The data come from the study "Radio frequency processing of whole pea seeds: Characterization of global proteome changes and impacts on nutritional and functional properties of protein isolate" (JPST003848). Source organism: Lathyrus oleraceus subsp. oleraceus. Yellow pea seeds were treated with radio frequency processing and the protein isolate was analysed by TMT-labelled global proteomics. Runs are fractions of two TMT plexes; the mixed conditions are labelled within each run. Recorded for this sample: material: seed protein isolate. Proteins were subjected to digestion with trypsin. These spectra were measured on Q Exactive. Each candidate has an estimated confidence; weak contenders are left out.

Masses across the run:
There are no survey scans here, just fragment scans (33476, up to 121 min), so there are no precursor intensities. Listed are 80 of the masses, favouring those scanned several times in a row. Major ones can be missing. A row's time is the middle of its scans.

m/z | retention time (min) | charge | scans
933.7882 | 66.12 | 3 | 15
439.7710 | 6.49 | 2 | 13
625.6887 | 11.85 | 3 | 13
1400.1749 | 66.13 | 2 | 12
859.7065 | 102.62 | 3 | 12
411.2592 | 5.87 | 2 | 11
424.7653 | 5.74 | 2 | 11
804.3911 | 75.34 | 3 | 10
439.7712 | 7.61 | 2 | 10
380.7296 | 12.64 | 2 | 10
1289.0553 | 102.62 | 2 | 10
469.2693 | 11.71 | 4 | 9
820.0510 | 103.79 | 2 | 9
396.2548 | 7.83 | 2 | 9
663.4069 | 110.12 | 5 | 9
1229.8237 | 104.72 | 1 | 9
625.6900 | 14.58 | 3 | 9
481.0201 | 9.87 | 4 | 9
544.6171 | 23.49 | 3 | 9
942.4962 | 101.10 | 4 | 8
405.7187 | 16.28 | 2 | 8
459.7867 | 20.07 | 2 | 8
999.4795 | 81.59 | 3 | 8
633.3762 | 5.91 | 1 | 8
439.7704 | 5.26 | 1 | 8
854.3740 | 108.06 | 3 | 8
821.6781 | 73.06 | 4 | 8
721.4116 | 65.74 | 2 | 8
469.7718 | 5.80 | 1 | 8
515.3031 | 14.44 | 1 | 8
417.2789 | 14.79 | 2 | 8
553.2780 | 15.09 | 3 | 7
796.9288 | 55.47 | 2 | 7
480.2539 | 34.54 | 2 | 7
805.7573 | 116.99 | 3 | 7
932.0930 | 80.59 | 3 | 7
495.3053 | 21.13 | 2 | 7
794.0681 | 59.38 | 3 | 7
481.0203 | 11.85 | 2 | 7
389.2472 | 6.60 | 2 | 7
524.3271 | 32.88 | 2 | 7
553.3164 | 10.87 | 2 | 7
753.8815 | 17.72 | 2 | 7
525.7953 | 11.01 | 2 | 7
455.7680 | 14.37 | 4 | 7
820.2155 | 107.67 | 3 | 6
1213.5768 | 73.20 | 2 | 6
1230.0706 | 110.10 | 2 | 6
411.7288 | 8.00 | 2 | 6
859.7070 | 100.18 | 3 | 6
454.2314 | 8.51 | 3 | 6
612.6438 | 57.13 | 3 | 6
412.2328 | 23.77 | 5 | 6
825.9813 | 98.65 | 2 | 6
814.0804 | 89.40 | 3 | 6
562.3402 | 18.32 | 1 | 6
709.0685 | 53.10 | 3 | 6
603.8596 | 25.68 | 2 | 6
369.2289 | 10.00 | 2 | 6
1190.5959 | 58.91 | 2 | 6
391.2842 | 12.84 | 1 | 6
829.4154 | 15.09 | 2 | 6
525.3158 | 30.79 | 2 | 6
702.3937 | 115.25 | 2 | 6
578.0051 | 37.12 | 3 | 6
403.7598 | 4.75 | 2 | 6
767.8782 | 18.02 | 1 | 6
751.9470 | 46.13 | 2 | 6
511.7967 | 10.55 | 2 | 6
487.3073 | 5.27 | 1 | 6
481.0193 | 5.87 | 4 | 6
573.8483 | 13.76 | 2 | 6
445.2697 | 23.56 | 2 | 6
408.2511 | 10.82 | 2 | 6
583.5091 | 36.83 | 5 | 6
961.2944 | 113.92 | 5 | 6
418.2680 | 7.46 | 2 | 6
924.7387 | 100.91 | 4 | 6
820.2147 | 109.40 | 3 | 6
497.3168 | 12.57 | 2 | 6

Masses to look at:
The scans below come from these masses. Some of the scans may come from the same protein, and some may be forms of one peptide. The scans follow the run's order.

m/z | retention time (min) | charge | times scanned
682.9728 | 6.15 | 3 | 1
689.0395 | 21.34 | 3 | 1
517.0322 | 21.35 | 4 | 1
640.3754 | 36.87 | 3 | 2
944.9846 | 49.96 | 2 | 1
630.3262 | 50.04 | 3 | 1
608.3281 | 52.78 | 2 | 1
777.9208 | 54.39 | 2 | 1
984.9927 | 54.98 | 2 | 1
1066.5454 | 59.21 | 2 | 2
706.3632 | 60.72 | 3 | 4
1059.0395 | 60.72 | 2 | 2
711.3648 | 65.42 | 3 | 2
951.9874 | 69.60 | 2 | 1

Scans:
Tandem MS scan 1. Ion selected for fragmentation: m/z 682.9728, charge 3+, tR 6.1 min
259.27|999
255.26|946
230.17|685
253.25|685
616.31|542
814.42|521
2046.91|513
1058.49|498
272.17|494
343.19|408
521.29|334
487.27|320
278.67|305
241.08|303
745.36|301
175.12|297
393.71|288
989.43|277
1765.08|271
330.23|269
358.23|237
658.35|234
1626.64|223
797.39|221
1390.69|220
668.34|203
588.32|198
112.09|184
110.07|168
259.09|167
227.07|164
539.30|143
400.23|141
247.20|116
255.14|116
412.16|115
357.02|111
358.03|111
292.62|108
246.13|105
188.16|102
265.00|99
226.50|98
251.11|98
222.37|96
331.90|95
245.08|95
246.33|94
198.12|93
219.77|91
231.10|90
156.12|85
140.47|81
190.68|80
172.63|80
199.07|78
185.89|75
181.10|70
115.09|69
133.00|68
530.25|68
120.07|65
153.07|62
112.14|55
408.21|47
Matched peaks: [(175.12, "y1+"), (272.17, "y2+"), (400.23, "y3+"), (278.67, "y4++"), (343.19, "y5++"), (814.42, "y6+"), (1058.49, "y8+"), (358.23, "b1+"), (487.27, "b2+"), (616.31, "b3+"), (745.36, "b4+"), (989.43, "b6+"), (255.14, "y2-NH3+"), (539.30, "y4-NH3+"), (668.34, "y5-NH3+"), (797.39, "y6-NH3+"), (330.23, "a1+"), (588.32, "a3+"), (2046.91, "precursor+"), (112.09, "imm R-NH3"), (230.17, "tag ion")]
Top candidate: [TMT6plex]-QEEEEDEDEERQPR
How sure: firm, 99%
Lower-ranked matches: none close
From: Legumin A (LEGA, P02857) (or a close relative)

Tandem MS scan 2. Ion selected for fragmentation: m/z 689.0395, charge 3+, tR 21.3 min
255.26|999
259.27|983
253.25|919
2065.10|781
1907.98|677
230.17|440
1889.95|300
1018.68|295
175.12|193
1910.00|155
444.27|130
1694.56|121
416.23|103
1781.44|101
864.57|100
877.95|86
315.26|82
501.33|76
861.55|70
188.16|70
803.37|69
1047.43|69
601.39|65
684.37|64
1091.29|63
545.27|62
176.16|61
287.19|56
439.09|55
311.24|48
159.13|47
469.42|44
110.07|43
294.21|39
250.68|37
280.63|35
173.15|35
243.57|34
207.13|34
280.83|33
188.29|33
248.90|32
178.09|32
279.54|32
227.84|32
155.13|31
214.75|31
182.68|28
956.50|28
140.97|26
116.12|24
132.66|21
Matched peaks: [(175.12, "y1+"), (1018.68, "y4+"), (287.19, "b1+"), (416.23, "b2+"), (545.27, "b3+"), (803.37, "b5+"), (1047.43, "b7+"), (501.33, "y4-NH3++"), (2065.10, "precursor+"), (230.17, "tag ion")]
Top candidate: [TMT6plex]-GEEEEEDK[TMT6plex]K[TMT6plex]ER
How sure: good, 90%
Lower-ranked matches: none close
From: Legumin A (LEGA, P02857) (or a close relative)

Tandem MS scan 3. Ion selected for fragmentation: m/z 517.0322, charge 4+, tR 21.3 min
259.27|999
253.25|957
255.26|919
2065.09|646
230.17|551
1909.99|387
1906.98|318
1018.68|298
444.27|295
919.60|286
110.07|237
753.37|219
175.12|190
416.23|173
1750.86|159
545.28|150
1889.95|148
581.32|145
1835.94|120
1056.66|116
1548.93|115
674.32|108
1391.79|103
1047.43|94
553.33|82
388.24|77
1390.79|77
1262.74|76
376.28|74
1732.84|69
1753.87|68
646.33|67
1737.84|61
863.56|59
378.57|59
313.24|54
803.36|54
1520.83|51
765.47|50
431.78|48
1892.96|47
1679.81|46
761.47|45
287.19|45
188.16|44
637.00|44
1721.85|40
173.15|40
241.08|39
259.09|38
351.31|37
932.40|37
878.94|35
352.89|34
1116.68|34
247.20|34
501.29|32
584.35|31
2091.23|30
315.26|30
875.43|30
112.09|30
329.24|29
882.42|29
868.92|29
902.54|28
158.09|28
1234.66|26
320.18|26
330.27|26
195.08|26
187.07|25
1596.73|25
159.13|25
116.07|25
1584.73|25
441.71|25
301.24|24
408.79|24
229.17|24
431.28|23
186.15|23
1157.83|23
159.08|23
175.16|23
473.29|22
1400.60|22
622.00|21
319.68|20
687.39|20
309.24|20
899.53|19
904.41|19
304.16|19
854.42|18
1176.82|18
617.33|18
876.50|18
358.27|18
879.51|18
Same neutral mass as scan 2, in a different charge state and at about the same time. Shared peaks include that scan's b1+, b2+, b3+, b5+, b7+, y1+ and y4+.
Matched peaks: [(175.12, "y1+"), (304.16, "y2+"), (1018.68, "y4+"), (378.57, "y5+++"), (1262.74, "y6+"), (1391.79, "y7+"), (1520.83, "y8+"), (287.19, "b1+"), (416.23, "b2+"), (545.28, "b3+"), (674.32, "b4+"), (803.36, "b5+"), (932.40, "b6+"), (1047.43, "b7+"), (158.09, "y1-NH3+"), (1116.68, "y5-NH3+"), (687.39, "y7-H2O++"), (388.24, "a2+"), (646.33, "a4+"), (904.41, "a6+"), (2065.09, "precursor+"), (112.09, "imm R-NH3"), (230.17, "tag ion")]
Top candidate: [TMT6plex]-GEEEEEDK[TMT6plex]K[TMT6plex]ER
How sure: firm, 99%
Lower-ranked matches: none close
From: Legumin A (LEGA, P02857) (or a close relative)

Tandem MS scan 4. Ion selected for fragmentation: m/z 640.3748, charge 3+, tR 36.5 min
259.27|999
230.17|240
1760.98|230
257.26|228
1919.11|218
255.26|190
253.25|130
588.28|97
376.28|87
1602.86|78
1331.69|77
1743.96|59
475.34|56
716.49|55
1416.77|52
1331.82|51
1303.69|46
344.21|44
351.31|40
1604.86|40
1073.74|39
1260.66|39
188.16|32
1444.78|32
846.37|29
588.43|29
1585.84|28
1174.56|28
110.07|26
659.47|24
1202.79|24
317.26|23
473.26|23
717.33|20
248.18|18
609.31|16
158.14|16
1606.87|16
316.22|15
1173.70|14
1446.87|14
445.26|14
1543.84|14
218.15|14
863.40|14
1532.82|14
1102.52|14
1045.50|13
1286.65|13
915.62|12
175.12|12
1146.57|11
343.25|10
Matched peaks: [(376.28, "y1+"), (475.34, "y2+"), (588.43, "y3+"), (659.47, "y4+"), (716.49, "y5+"), (1073.74, "y6+"), (1202.79, "y7+"), (1331.82, "y8+"), (1446.87, "y9+"), (344.21, "b1+"), (473.26, "b2+"), (588.28, "b3+"), (717.33, "b4+"), (846.37, "b5+"), (1331.69, "b8+"), (1444.78, "b9+"), (1543.84, "b10+"), (316.22, "a1+"), (445.26, "a2+"), (1303.69, "a8+"), (1416.77, "a9+"), (1919.11, "precursor+"), (230.17, "tag ion")]
Top candidate: [TMT6plex]-NEDEEK[TMT6plex]GAIVK[TMT6plex]
How sure: firm, 99%
Lower-ranked matches: none close
From: Legumin A (LEGA, P02857) (or a close relative)

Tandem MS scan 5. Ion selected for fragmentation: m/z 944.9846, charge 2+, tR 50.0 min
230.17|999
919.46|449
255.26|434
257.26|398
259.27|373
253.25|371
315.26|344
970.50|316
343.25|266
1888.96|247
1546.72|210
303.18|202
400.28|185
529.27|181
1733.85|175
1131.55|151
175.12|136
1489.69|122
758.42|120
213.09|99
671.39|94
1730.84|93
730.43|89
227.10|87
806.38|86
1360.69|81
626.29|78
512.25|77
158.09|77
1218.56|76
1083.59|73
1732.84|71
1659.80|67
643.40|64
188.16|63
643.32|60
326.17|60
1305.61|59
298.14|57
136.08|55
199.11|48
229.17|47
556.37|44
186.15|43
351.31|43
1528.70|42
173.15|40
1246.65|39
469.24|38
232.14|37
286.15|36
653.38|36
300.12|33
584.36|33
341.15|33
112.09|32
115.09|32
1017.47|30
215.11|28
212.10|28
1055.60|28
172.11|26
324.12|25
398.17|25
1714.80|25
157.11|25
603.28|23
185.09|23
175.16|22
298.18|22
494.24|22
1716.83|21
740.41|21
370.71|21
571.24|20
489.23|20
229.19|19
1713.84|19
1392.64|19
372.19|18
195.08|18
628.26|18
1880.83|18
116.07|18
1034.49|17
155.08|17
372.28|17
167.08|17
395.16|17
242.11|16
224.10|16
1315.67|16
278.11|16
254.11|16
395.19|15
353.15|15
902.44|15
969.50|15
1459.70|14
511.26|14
Matched peaks: [(175.12, "y1+"), (232.14, "y2+"), (303.18, "y3+"), (529.27, "y5+"), (643.32, "y6+"), (806.38, "y7+"), (919.46, "y8+"), (1034.49, "y9+"), (1131.55, "y10+"), (1305.61, "y12+"), (1392.64, "y13+"), (1489.69, "y14+"), (1546.72, "y15+"), (343.25, "b1+"), (400.28, "b2+"), (584.36, "b4+"), (671.39, "b5+"), (758.42, "b6+"), (970.50, "b8+"), (1083.59, "b9+"), (1246.65, "b10+"), (1360.69, "b11+"), (157.11, "y1-H2O+"), (158.09, "y1-NH3+"), (215.11, "y2-NH3+"), (286.15, "y3-NH3+"), (511.26, "y5-H2O+"), (512.25, "y5-NH3+"), (626.29, "y6-NH3+"), (902.44, "y8-NH3+"), (1017.47, "y9-NH3+"), (1528.70, "y15-H2O+"), (653.38, "b5-H2O+"), (740.41, "b6-H2O+"), (315.26, "a1+"), (372.28, "a2+"), (556.37, "a4+"), (643.40, "a5+"), (730.43, "a6+"), (1055.60, "a9+"), (1888.96, "precursor+"), (155.08, "internal GP"), (167.08, "internal PS-H2O"), (185.09, "internal PS"), (199.11, "internal PE-CO"), (212.10, "internal NP"), (213.09, "internal PD"), (224.10, "internal GPS-H2O"), (227.10, "internal PE"), (242.11, "internal GPS"), (278.11, "internal YN"), (298.14, "internal PEA"), (300.12, "internal SPD"), (326.17, "internal PDI"), (341.15, "internal NPE"), (489.23, "internal PDIY"), (571.24, "internal PSSSPD"), (603.28, "internal PDIYN"), (112.09, "imm R-NH3"), (136.08, "imm Y"), (230.17, "tag ion")]
Top candidate: [TMT6plex]-IGPSSSPDIYNPEAGR
How sure: firm, 99%
Lower-ranked matches: none close
From: Legumin A (LEGA, P02857) (or a close relative)

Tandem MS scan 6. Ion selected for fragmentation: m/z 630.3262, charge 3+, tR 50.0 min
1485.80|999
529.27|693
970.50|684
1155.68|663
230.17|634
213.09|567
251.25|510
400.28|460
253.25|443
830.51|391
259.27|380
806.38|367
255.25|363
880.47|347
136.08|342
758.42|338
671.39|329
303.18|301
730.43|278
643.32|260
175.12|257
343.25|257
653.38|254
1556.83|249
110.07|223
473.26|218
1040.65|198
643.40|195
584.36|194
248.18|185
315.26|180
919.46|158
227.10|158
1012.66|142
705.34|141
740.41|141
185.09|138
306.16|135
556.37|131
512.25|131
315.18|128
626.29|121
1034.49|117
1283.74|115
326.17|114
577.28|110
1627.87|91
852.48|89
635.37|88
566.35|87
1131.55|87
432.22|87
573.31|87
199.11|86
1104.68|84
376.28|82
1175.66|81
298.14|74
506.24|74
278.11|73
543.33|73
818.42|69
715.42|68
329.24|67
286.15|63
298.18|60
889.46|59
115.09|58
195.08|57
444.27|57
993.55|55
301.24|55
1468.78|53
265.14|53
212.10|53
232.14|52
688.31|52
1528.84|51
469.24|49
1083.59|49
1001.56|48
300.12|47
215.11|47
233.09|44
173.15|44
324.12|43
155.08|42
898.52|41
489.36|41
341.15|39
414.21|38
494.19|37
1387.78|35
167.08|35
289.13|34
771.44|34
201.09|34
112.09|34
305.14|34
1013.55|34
The same neutral mass as scan 5, at another charge and at about the same time. Recurring here: scan 5's y2+, y3+, y5+, y6+, y7+, y8+, y9+ and y10+.
Matched peaks: [(175.12, "y1+"), (232.14, "y2+"), (303.18, "y3+"), (432.22, "y4+"), (529.27, "y5+"), (265.14, "y5++"), (643.32, "y6+"), (806.38, "y7+"), (919.46, "y8+"), (1034.49, "y9+"), (1131.55, "y10+"), (343.25, "b1+"), (400.28, "b2+"), (584.36, "b4+"), (671.39, "b5+"), (758.42, "b6+"), (970.50, "b8+"), (1083.59, "b9+"), (215.11, "y2-NH3+"), (286.15, "y3-NH3+"), (414.21, "y4-H2O+"), (512.25, "y5-NH3+"), (626.29, "y6-NH3+"), (688.31, "y13-NH3++"), (566.35, "b4-H2O+"), (653.38, "b5-H2O+"), (740.41, "b6-H2O+"), (315.26, "a1+"), (556.37, "a4+"), (643.40, "a5+"), (730.43, "a6+"), (298.14, "internal PEA"), (300.12, "internal SPD"), (326.17, "internal PDI"), (341.15, "internal NPE"), (112.09, "imm R-NH3"), (136.08, "imm Y"), (230.17, "tag ion")]
Top candidate: [TMT6plex]-IGPSSSPDIYNPEAGR
How sure: firm, 99%
Lower-ranked matches: none close
From: Legumin A (LEGA, P02857) (or a close relative)

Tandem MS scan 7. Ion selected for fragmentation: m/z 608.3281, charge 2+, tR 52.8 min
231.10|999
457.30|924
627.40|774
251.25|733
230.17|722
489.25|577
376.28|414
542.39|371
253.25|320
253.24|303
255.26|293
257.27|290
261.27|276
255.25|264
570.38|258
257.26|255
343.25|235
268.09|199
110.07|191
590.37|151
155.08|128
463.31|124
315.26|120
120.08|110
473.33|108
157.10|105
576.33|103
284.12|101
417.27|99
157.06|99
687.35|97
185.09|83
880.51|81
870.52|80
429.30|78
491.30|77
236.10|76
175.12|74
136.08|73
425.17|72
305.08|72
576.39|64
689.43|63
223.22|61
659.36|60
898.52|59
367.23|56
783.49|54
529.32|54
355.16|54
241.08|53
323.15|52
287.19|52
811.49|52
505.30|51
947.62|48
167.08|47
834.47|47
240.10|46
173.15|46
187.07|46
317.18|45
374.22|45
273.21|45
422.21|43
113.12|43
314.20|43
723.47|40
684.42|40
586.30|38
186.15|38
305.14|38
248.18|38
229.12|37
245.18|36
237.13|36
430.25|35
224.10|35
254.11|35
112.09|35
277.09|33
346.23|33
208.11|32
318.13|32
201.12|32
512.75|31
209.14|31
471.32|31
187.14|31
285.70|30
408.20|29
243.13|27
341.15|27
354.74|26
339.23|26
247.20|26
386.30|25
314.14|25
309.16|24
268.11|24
Matched peaks: [(231.10, "y2+"), (318.13, "y3+"), (343.25, "b1+"), (457.30, "b2+"), (570.38, "b3+"), (627.40, "b4+"), (811.49, "b6+"), (898.52, "b7+"), (880.51, "b7-H2O+"), (315.26, "a1+"), (429.30, "a2+"), (542.39, "a3+"), (783.49, "a6+"), (870.52, "a7+"), (230.17, "tag ion")]
Top candidate: [TMT6plex]-LNIGPSSSPD
How sure: firm, 99%
Lower-ranked matches: none close
From: Legumin A (LEGA, P02857) (or a close relative)

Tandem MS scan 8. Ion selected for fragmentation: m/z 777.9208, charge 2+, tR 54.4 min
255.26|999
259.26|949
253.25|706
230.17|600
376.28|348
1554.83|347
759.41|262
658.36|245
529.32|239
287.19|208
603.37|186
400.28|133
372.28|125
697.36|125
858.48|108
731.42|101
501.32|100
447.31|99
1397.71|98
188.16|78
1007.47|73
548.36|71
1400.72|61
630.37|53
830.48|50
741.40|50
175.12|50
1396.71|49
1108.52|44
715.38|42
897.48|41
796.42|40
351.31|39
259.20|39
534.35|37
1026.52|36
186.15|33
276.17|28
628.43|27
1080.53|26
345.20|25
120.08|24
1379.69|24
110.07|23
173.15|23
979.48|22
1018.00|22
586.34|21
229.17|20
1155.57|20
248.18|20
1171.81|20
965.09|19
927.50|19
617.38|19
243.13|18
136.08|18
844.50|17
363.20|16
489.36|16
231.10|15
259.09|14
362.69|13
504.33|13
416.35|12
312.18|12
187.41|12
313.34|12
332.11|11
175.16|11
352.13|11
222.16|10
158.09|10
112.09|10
Matched peaks: [(376.28, "y1+"), (447.31, "y2+"), (548.36, "y3+"), (697.36, "y4+"), (796.42, "y5+"), (897.48, "y6+"), (1026.52, "y7+"), (1155.57, "y8+"), (287.19, "b1+"), (400.28, "b2+"), (529.32, "b3+"), (658.36, "b4+"), (759.41, "b5+"), (858.48, "b6+"), (1007.47, "b7+"), (1108.52, "b8+"), (741.40, "b5-H2O+"), (259.20, "a1+"), (372.28, "a2+"), (501.32, "a3+"), (630.37, "a4+"), (731.42, "a5+"), (830.48, "a6+"), (979.48, "a7+"), (1080.53, "a8+"), (1554.83, "precursor+"), (230.17, "tag ion")]
Top candidate: [+229.1629]-GLEETVC[+45.9877]TAK[+229.1629]
How sure: good, 90%
Lower-ranked matches: none close
From: Legumin A (LEGA, P02857) (or a close relative)

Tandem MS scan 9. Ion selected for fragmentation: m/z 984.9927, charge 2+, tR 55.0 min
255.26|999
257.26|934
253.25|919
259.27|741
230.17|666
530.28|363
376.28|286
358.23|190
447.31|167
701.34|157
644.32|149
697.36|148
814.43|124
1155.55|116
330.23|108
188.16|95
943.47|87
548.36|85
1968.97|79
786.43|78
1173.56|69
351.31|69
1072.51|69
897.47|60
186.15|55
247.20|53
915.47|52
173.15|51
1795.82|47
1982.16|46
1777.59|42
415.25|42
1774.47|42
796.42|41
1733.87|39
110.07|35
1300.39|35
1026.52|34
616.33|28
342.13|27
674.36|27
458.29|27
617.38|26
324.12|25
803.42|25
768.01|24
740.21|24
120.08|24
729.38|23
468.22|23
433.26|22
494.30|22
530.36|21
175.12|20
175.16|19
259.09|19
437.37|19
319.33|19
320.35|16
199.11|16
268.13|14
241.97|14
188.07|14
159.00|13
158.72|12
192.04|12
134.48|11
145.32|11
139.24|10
Compared with scan 8, this peptide measures about 414.14 Da heavier. Shared peaks include scan 8's y1+, y2+, y3+, y4+, y5+, y6+, y7+ and y8+. Moved by the same mass: scan 8's b1+ to 701.34 (b5+ here), b2+ to 814.43 (b6+ here), b3+ to 943.47 (b7+ here), b4+ to 1072.51 (b8+ here), b5+ to 1173.56 (b9+ here).
Matched peaks: [(376.28, "y1+"), (447.31, "y2+"), (548.36, "y3+"), (697.36, "y4+"), (796.42, "y5+"), (897.47, "y6+"), (1026.52, "y7+"), (1155.55, "y8+"), (358.23, "b1+"), (415.25, "b2+"), (530.28, "b3+"), (644.32, "b4+"), (701.34, "b5+"), (814.43, "b6+"), (943.47, "b7+"), (1072.51, "b8+"), (1173.56, "b9+"), (330.23, "a1+"), (616.33, "a4+"), (786.43, "a6+"), (915.47, "a7+"), (1968.97, "precursor+"), (230.17, "tag ion")]
Top candidate: [+229.1629]-QGDNGLEETVC[+45.9877]TAK[+229.1629]
How sure: good, 90%
Lower-ranked matches: none close
From: Legumin A (LEGA, P02857) (or a close relative)

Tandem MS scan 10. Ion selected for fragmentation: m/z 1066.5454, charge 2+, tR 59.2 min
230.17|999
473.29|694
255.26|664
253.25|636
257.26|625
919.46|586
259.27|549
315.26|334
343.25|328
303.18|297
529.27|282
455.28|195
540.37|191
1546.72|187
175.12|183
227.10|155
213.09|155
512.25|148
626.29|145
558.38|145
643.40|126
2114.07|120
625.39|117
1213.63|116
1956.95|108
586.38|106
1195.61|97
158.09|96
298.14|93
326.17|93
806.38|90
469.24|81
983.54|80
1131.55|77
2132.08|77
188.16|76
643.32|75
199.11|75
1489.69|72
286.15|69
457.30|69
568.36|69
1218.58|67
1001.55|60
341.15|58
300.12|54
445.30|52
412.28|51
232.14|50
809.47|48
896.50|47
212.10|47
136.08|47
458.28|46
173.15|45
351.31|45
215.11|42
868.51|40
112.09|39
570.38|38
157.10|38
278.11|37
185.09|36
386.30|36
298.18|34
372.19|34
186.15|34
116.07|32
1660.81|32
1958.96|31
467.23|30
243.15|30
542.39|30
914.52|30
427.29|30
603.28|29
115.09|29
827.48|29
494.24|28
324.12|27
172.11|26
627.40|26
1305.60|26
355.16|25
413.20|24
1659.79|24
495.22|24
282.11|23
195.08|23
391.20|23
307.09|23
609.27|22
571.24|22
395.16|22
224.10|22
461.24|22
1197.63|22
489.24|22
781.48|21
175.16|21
Matched peaks: nothing assigned
Top candidate: no peptide assigned

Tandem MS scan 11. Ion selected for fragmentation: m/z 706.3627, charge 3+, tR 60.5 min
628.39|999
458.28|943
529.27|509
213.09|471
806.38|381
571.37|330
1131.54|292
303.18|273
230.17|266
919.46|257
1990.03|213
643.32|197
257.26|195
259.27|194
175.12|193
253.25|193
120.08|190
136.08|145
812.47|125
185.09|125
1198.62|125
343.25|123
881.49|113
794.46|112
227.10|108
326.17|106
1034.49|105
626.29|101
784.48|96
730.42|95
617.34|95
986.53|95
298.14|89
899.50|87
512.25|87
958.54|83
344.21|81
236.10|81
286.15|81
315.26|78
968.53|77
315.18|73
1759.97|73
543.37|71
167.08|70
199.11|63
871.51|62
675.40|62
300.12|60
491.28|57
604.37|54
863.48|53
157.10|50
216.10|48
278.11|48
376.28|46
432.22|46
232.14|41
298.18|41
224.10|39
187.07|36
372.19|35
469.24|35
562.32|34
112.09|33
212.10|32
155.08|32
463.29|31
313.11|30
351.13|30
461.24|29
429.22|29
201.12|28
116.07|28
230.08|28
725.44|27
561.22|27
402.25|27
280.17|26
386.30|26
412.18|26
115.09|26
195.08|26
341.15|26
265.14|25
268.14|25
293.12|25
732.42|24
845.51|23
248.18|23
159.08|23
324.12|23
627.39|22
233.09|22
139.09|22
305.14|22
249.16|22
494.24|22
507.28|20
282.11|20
Compared with scan 6, the neutral mass is about 228.11 Da heavier. Shared peaks include that scan's y4+, y5+, y5++, y6+, y7+, y8+, y9+ and y10+. Shifted by that mass: that scan's b2+ to 628.39 (b4+ here), b4+ to 812.47 (b6+ here), b5+ to 899.50 (b7+ here), b6+ to 986.53 (b8+ here), b8+ to 1198.62 (b10+ here).
Matched peaks: [(175.12, "y1+"), (232.14, "y2+"), (303.18, "y3+"), (432.22, "y4+"), (529.27, "y5+"), (265.14, "y5++"), (643.32, "y6+"), (806.38, "y7+"), (919.46, "y8+"), (1034.49, "y9+"), (1131.54, "y10+"), (343.25, "b1+"), (458.28, "b2+"), (571.37, "b3+"), (628.39, "b4+"), (725.44, "b5+"), (812.47, "b6+"), (899.50, "b7+"), (986.53, "b8+"), (1198.62, "b10+"), (286.15, "y3-NH3+"), (512.25, "y5-NH3+"), (626.29, "y6-NH3+"), (794.46, "b6-H2O+"), (881.49, "b7-H2O+"), (968.53, "b8-H2O+"), (315.26, "a1+"), (543.37, "a3+"), (784.48, "a6+"), (871.51, "a7+"), (958.54, "a8+"), (155.08, "internal GP"), (157.10, "internal PS-CO"), (167.08, "internal PS-H2O"), (185.09, "internal PS"), (199.11, "internal PE-CO"), (212.10, "internal NP"), (213.09, "internal PD"), (227.10, "internal PE"), (278.11, "internal YN"), (282.11, "internal SPD-H2O"), (298.14, "internal PEA"), (300.12, "internal SPD"), (326.17, "internal PDI"), (341.15, "internal NPE"), (412.18, "internal NPEA"), (112.09, "imm R-NH3"), (136.08, "imm Y"), (230.17, "tag ion")]
Top candidate: [TMT6plex]-LN[Deamidated]IGPSSSPDIYNPEAGR
How sure: firm, 99%
Lower-ranked matches: none close
From: Legumin A (LEGA, P02857) (or a close relative)

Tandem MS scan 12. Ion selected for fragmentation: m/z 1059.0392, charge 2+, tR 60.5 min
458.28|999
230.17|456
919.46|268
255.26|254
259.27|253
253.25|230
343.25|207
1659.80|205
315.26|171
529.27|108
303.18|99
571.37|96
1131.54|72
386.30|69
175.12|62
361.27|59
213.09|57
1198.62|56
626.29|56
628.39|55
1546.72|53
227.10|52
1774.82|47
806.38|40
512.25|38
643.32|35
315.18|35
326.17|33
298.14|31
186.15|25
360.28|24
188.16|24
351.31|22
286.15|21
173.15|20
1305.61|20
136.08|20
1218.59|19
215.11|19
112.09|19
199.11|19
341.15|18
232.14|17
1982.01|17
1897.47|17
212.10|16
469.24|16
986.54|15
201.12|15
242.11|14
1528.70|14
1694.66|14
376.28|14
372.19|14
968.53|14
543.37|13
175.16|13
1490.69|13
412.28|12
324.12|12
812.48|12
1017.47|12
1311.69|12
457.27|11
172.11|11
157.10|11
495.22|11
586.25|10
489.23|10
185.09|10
Same neutral mass as scan 11, in a different charge state and at about the same time. The peaks in common include that scan's y1+, y2+, y3+, y5+, y6+, y7+, y8+ and y10+.
Matched peaks: [(175.12, "y1+"), (232.14, "y2+"), (303.18, "y3+"), (529.27, "y5+"), (643.32, "y6+"), (806.38, "y7+"), (919.46, "y8+"), (1131.54, "y10+"), (1305.61, "y12+"), (1546.72, "y15+"), (1659.80, "y16+"), (1774.82, "y17+"), (343.25, "b1+"), (458.28, "b2+"), (571.37, "b3+"), (628.39, "b4+"), (812.48, "b6+"), (986.54, "b8+"), (1198.62, "b10+"), (1311.69, "b11+"), (215.11, "y2-NH3+"), (286.15, "y3-NH3+"), (512.25, "y5-NH3+"), (626.29, "y6-NH3+"), (1017.47, "y9-NH3+"), (1528.70, "y15-H2O+"), (968.53, "b8-H2O+"), (315.26, "a1+"), (543.37, "a3+"), (157.10, "internal PS-CO"), (185.09, "internal PS"), (199.11, "internal PE-CO"), (212.10, "internal NP"), (213.09, "internal PD"), (227.10, "internal PE"), (242.11, "internal GPS"), (298.14, "internal PEA"), (326.17, "internal PDI"), (341.15, "internal NPE"), (489.23, "internal PDIY"), (112.09, "imm R-NH3"), (136.08, "imm Y"), (230.17, "tag ion")]
Top candidate: [TMT6plex]-LN[Deamidated]IGPSSSPDIYNPEAGR
How sure: firm, 99%
Lower-ranked matches: none close
From: Legumin A (LEGA, P02857) (or a close relative)

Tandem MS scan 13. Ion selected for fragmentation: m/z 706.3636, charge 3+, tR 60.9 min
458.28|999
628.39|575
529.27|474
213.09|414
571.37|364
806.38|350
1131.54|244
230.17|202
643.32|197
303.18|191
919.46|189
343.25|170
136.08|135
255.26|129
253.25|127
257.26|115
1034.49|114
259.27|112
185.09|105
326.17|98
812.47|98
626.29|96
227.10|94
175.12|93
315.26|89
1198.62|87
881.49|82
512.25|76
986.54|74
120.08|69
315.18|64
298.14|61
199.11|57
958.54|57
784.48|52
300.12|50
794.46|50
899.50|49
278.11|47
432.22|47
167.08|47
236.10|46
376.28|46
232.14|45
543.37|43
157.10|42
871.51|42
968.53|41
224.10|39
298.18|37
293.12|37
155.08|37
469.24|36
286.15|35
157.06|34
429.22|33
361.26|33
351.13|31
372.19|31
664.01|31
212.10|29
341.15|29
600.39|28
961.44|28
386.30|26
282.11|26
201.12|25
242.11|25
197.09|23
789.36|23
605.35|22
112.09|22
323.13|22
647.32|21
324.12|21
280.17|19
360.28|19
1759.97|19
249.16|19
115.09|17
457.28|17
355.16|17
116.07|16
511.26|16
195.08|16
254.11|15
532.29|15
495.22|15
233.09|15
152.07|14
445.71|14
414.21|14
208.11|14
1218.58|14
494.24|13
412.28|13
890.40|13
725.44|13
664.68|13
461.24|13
Same precursor as scan 11 and at about the same time. Recurring here: that scan's y3+, y4+, y5+, y6+, y7+, y8+, y9+ and y10+.
Matched peaks: [(175.12, "y1+"), (232.14, "y2+"), (303.18, "y3+"), (432.22, "y4+"), (529.27, "y5+"), (643.32, "y6+"), (806.38, "y7+"), (919.46, "y8+"), (1034.49, "y9+"), (1131.54, "y10+"), (1218.58, "y11+"), (343.25, "b1+"), (458.28, "b2+"), (571.37, "b3+"), (628.39, "b4+"), (725.44, "b5+"), (812.47, "b6+"), (899.50, "b7+"), (986.54, "b8+"), (1198.62, "b10+"), (286.15, "y3-NH3+"), (414.21, "y4-H2O+"), (511.26, "y5-H2O+"), (512.25, "y5-NH3+"), (626.29, "y6-NH3+"), (789.36, "y7-NH3+"), (794.46, "b6-H2O+"), (881.49, "b7-H2O+"), (968.53, "b8-H2O+"), (315.26, "a1+"), (543.37, "a3+"), (600.39, "a4+"), (784.48, "a6+"), (871.51, "a7+"), (958.54, "a8+"), (155.08, "internal GP"), (157.10, "internal PS-CO"), (167.08, "internal PS-H2O"), (185.09, "internal PS"), (199.11, "internal PE-CO"), (212.10, "internal NP"), (213.09, "internal PD"), (224.10, "internal GPS-H2O"), (227.10, "internal PE"), (242.11, "internal GPS"), (278.11, "internal YN"), (282.11, "internal SPD-H2O"), (298.14, "internal PEA"), (300.12, "internal SPD"), (323.13, "internal NPE-H2O"), (326.17, "internal PDI"), (341.15, "internal NPE"), (355.16, "internal PEAG"), (112.09, "imm R-NH3"), (136.08, "imm Y"), (230.17, "tag ion")]
Top candidate: [TMT6plex]-LN[Deamidated]IGPSSSPDIYNPEAGR
How sure: firm, 99%
Lower-ranked matches: none close
From: Legumin A (LEGA, P02857) (or a close relative)

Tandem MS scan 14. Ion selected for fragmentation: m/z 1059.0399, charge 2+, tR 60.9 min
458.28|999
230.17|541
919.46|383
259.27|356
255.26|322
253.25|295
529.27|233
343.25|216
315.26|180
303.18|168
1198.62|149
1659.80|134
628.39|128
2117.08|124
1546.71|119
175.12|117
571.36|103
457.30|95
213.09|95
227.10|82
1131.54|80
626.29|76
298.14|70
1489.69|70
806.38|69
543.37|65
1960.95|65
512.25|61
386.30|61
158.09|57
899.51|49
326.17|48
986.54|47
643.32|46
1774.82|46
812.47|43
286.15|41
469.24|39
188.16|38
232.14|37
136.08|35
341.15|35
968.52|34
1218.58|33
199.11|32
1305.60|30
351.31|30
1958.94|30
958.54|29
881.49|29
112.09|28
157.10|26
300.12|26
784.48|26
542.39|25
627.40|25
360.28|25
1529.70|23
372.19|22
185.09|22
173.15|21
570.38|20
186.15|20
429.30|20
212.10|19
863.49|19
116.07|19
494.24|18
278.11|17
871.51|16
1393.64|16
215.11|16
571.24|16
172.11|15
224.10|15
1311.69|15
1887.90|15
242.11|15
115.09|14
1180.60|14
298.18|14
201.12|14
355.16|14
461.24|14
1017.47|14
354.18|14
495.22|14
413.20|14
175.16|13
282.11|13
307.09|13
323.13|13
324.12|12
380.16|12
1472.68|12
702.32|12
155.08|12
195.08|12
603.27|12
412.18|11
Same neutral mass as scan 11, in a different charge state and at about the same time. Shared peaks include scan 11's y1+, y2+, y3+, y5+, y6+, y7+, y8+ and y10+.
Matched peaks: [(175.12, "y1+"), (232.14, "y2+"), (303.18, "y3+"), (529.27, "y5+"), (643.32, "y6+"), (806.38, "y7+"), (919.46, "y8+"), (1131.54, "y10+"), (1218.58, "y11+"), (1305.60, "y12+"), (1489.69, "y14+"), (1546.71, "y15+"), (1659.80, "y16+"), (1774.82, "y17+"), (343.25, "b1+"), (458.28, "b2+"), (571.36, "b3+"), (628.39, "b4+"), (812.47, "b6+"), (899.51, "b7+"), (986.54, "b8+"), (1198.62, "b10+"), (1311.69, "b11+"), (158.09, "y1-NH3+"), (215.11, "y2-NH3+"), (286.15, "y3-NH3+"), (512.25, "y5-NH3+"), (626.29, "y6-NH3+"), (1017.47, "y9-NH3+"), (881.49, "b7-H2O+"), (968.52, "b8-H2O+"), (1180.60, "b10-H2O+"), (315.26, "a1+"), (543.37, "a3+"), (784.48, "a6+"), (871.51, "a7+"), (958.54, "a8+"), (2117.08, "precursor+"), (155.08, "internal GP"), (185.09, "internal PS"), (199.11, "internal PE-CO"), (212.10, "internal NP"), (213.09, "internal PD"), (224.10, "internal GPS-H2O"), (227.10, "internal PE"), (242.11, "internal GPS"), (278.11, "internal YN"), (282.11, "internal SPD-H2O"), (298.14, "internal PEA"), (300.12, "internal SPD"), (323.13, "internal NPE-H2O"), (326.17, "internal PDI"), (341.15, "internal NPE"), (355.16, "internal PEAG"), (412.18, "internal NPEA"), (413.20, "internal SPDI"), (571.24, "internal PSSSPD"), (603.27, "internal PDIYN"), (112.09, "imm R-NH3"), (136.08, "imm Y"), (230.17, "tag ion")]
Top candidate: [TMT6plex]-LN[Deamidated]IGPSSSPDIYNPEAGR
How sure: firm, 99%
Lower-ranked matches: none close
From: Legumin A (LEGA, P02857) (or a close relative)

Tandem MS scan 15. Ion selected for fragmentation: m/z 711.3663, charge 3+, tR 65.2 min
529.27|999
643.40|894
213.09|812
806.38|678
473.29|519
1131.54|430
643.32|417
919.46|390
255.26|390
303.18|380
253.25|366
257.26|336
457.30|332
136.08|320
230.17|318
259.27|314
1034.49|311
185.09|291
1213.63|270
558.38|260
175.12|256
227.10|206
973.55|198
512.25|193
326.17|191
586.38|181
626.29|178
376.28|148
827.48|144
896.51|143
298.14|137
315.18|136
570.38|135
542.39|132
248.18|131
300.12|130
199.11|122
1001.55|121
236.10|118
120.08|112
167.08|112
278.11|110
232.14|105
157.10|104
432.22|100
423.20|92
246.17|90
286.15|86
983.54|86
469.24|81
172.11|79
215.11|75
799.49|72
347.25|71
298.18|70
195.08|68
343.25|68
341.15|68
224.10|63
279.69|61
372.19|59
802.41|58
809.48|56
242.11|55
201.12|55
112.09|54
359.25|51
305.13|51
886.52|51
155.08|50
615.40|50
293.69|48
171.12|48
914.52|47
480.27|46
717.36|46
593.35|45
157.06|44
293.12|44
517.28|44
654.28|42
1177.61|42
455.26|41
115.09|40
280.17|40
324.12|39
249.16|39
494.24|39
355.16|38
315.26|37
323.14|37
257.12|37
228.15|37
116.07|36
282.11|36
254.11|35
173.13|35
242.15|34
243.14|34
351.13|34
Matched peaks: nothing assigned
Top candidate: not identified

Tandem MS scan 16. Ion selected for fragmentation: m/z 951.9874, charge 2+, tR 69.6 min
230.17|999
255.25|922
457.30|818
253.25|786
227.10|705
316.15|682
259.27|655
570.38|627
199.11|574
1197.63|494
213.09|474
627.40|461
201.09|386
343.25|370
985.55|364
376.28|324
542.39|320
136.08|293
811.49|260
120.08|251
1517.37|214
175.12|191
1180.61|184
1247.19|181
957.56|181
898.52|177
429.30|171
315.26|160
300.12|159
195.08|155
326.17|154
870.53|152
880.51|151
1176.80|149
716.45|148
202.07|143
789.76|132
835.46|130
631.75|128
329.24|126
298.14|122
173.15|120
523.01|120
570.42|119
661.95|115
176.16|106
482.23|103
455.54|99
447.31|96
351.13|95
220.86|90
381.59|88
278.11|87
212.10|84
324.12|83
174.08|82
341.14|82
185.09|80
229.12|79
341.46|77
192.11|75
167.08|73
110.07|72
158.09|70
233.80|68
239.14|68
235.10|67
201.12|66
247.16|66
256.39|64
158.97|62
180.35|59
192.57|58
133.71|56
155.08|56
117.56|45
Compared with scan 7, this peptide measures about 687.32 Da heavier. Shared peaks include that scan's b1+, b2+, b3+, b4+, b6+ and b7+.
Matched peaks: [(316.15, "y3+"), (343.25, "b1+"), (457.30, "b2+"), (570.38, "b3+"), (627.40, "b4+"), (811.49, "b6+"), (898.52, "b7+"), (985.55, "b8+"), (1197.63, "b10+"), (201.09, "y2-H2O+"), (298.14, "y3-H2O+"), (880.51, "b7-H2O+"), (1180.61, "b10-NH3+"), (315.26, "a1+"), (429.30, "a2+"), (542.39, "a3+"), (870.53, "a7+"), (957.56, "a8+"), (300.12, "internal SPD"), (326.17, "internal PDI"), (341.14, "internal NPE"), (136.08, "imm Y"), (230.17, "tag ion")]
Top candidate: [TMT6plex]-LNIGPSSSPDIYNPEA
How sure: firm, 99%
Lower-ranked matches: none close
From: Legumin A (LEGA, P02857) (or a close relative)

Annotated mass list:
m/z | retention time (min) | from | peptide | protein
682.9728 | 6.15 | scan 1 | [TMT6plex]-QEEEEDEDEERQPR | LEGA (or a close relative)
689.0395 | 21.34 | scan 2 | [TMT6plex]-GEEEEEDK[TMT6plex]K[TMT6plex]ER | LEGA (or a close relative)
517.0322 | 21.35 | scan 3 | [TMT6plex]-GEEEEEDK[TMT6plex]K[TMT6plex]ER | LEGA (or a close relative)
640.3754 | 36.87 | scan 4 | [TMT6plex]-NEDEEK[TMT6plex]GAIVK[TMT6plex] | LEGA (or a close relative)
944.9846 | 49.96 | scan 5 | [TMT6plex]-IGPSSSPDIYNPEAGR | LEGA (or a close relative)
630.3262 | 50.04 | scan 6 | [TMT6plex]-IGPSSSPDIYNPEAGR | LEGA (or a close relative)
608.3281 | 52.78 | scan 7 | [TMT6plex]-LNIGPSSSPD | LEGA (or a close relative)
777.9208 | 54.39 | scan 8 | [+229.1629]-GLEETVC[+45.9877]TAK[+229.1629] | LEGA (or a close relative)
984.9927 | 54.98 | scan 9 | [+229.1629]-QGDNGLEETVC[+45.9877]TAK[+229.1629] | LEGA (or a close relative)
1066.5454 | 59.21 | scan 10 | no label | -
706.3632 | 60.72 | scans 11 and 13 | [TMT6plex]-LN[Deamidated]IGPSSSPDIYNPEAGR | LEGA (or a close relative)
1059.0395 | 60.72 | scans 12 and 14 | [TMT6plex]-LN[Deamidated]IGPSSSPDIYNPEAGR | LEGA (or a close relative)
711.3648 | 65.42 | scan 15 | no label | -
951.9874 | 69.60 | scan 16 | [TMT6plex]-LNIGPSSSPDIYNPEA | LEGA (or a close relative)

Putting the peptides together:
- Scans 1, 2, 3, 4, 5, 6, 7, 8, 9, 11, 12, 13, 14 and 16: 9 peptides of Legumin A (LEGA, P02857). These scans cover residues 238-248, 289-302, 308-318, 329-342 and 345-362 of its 517 residues. Each could also come from a close relative.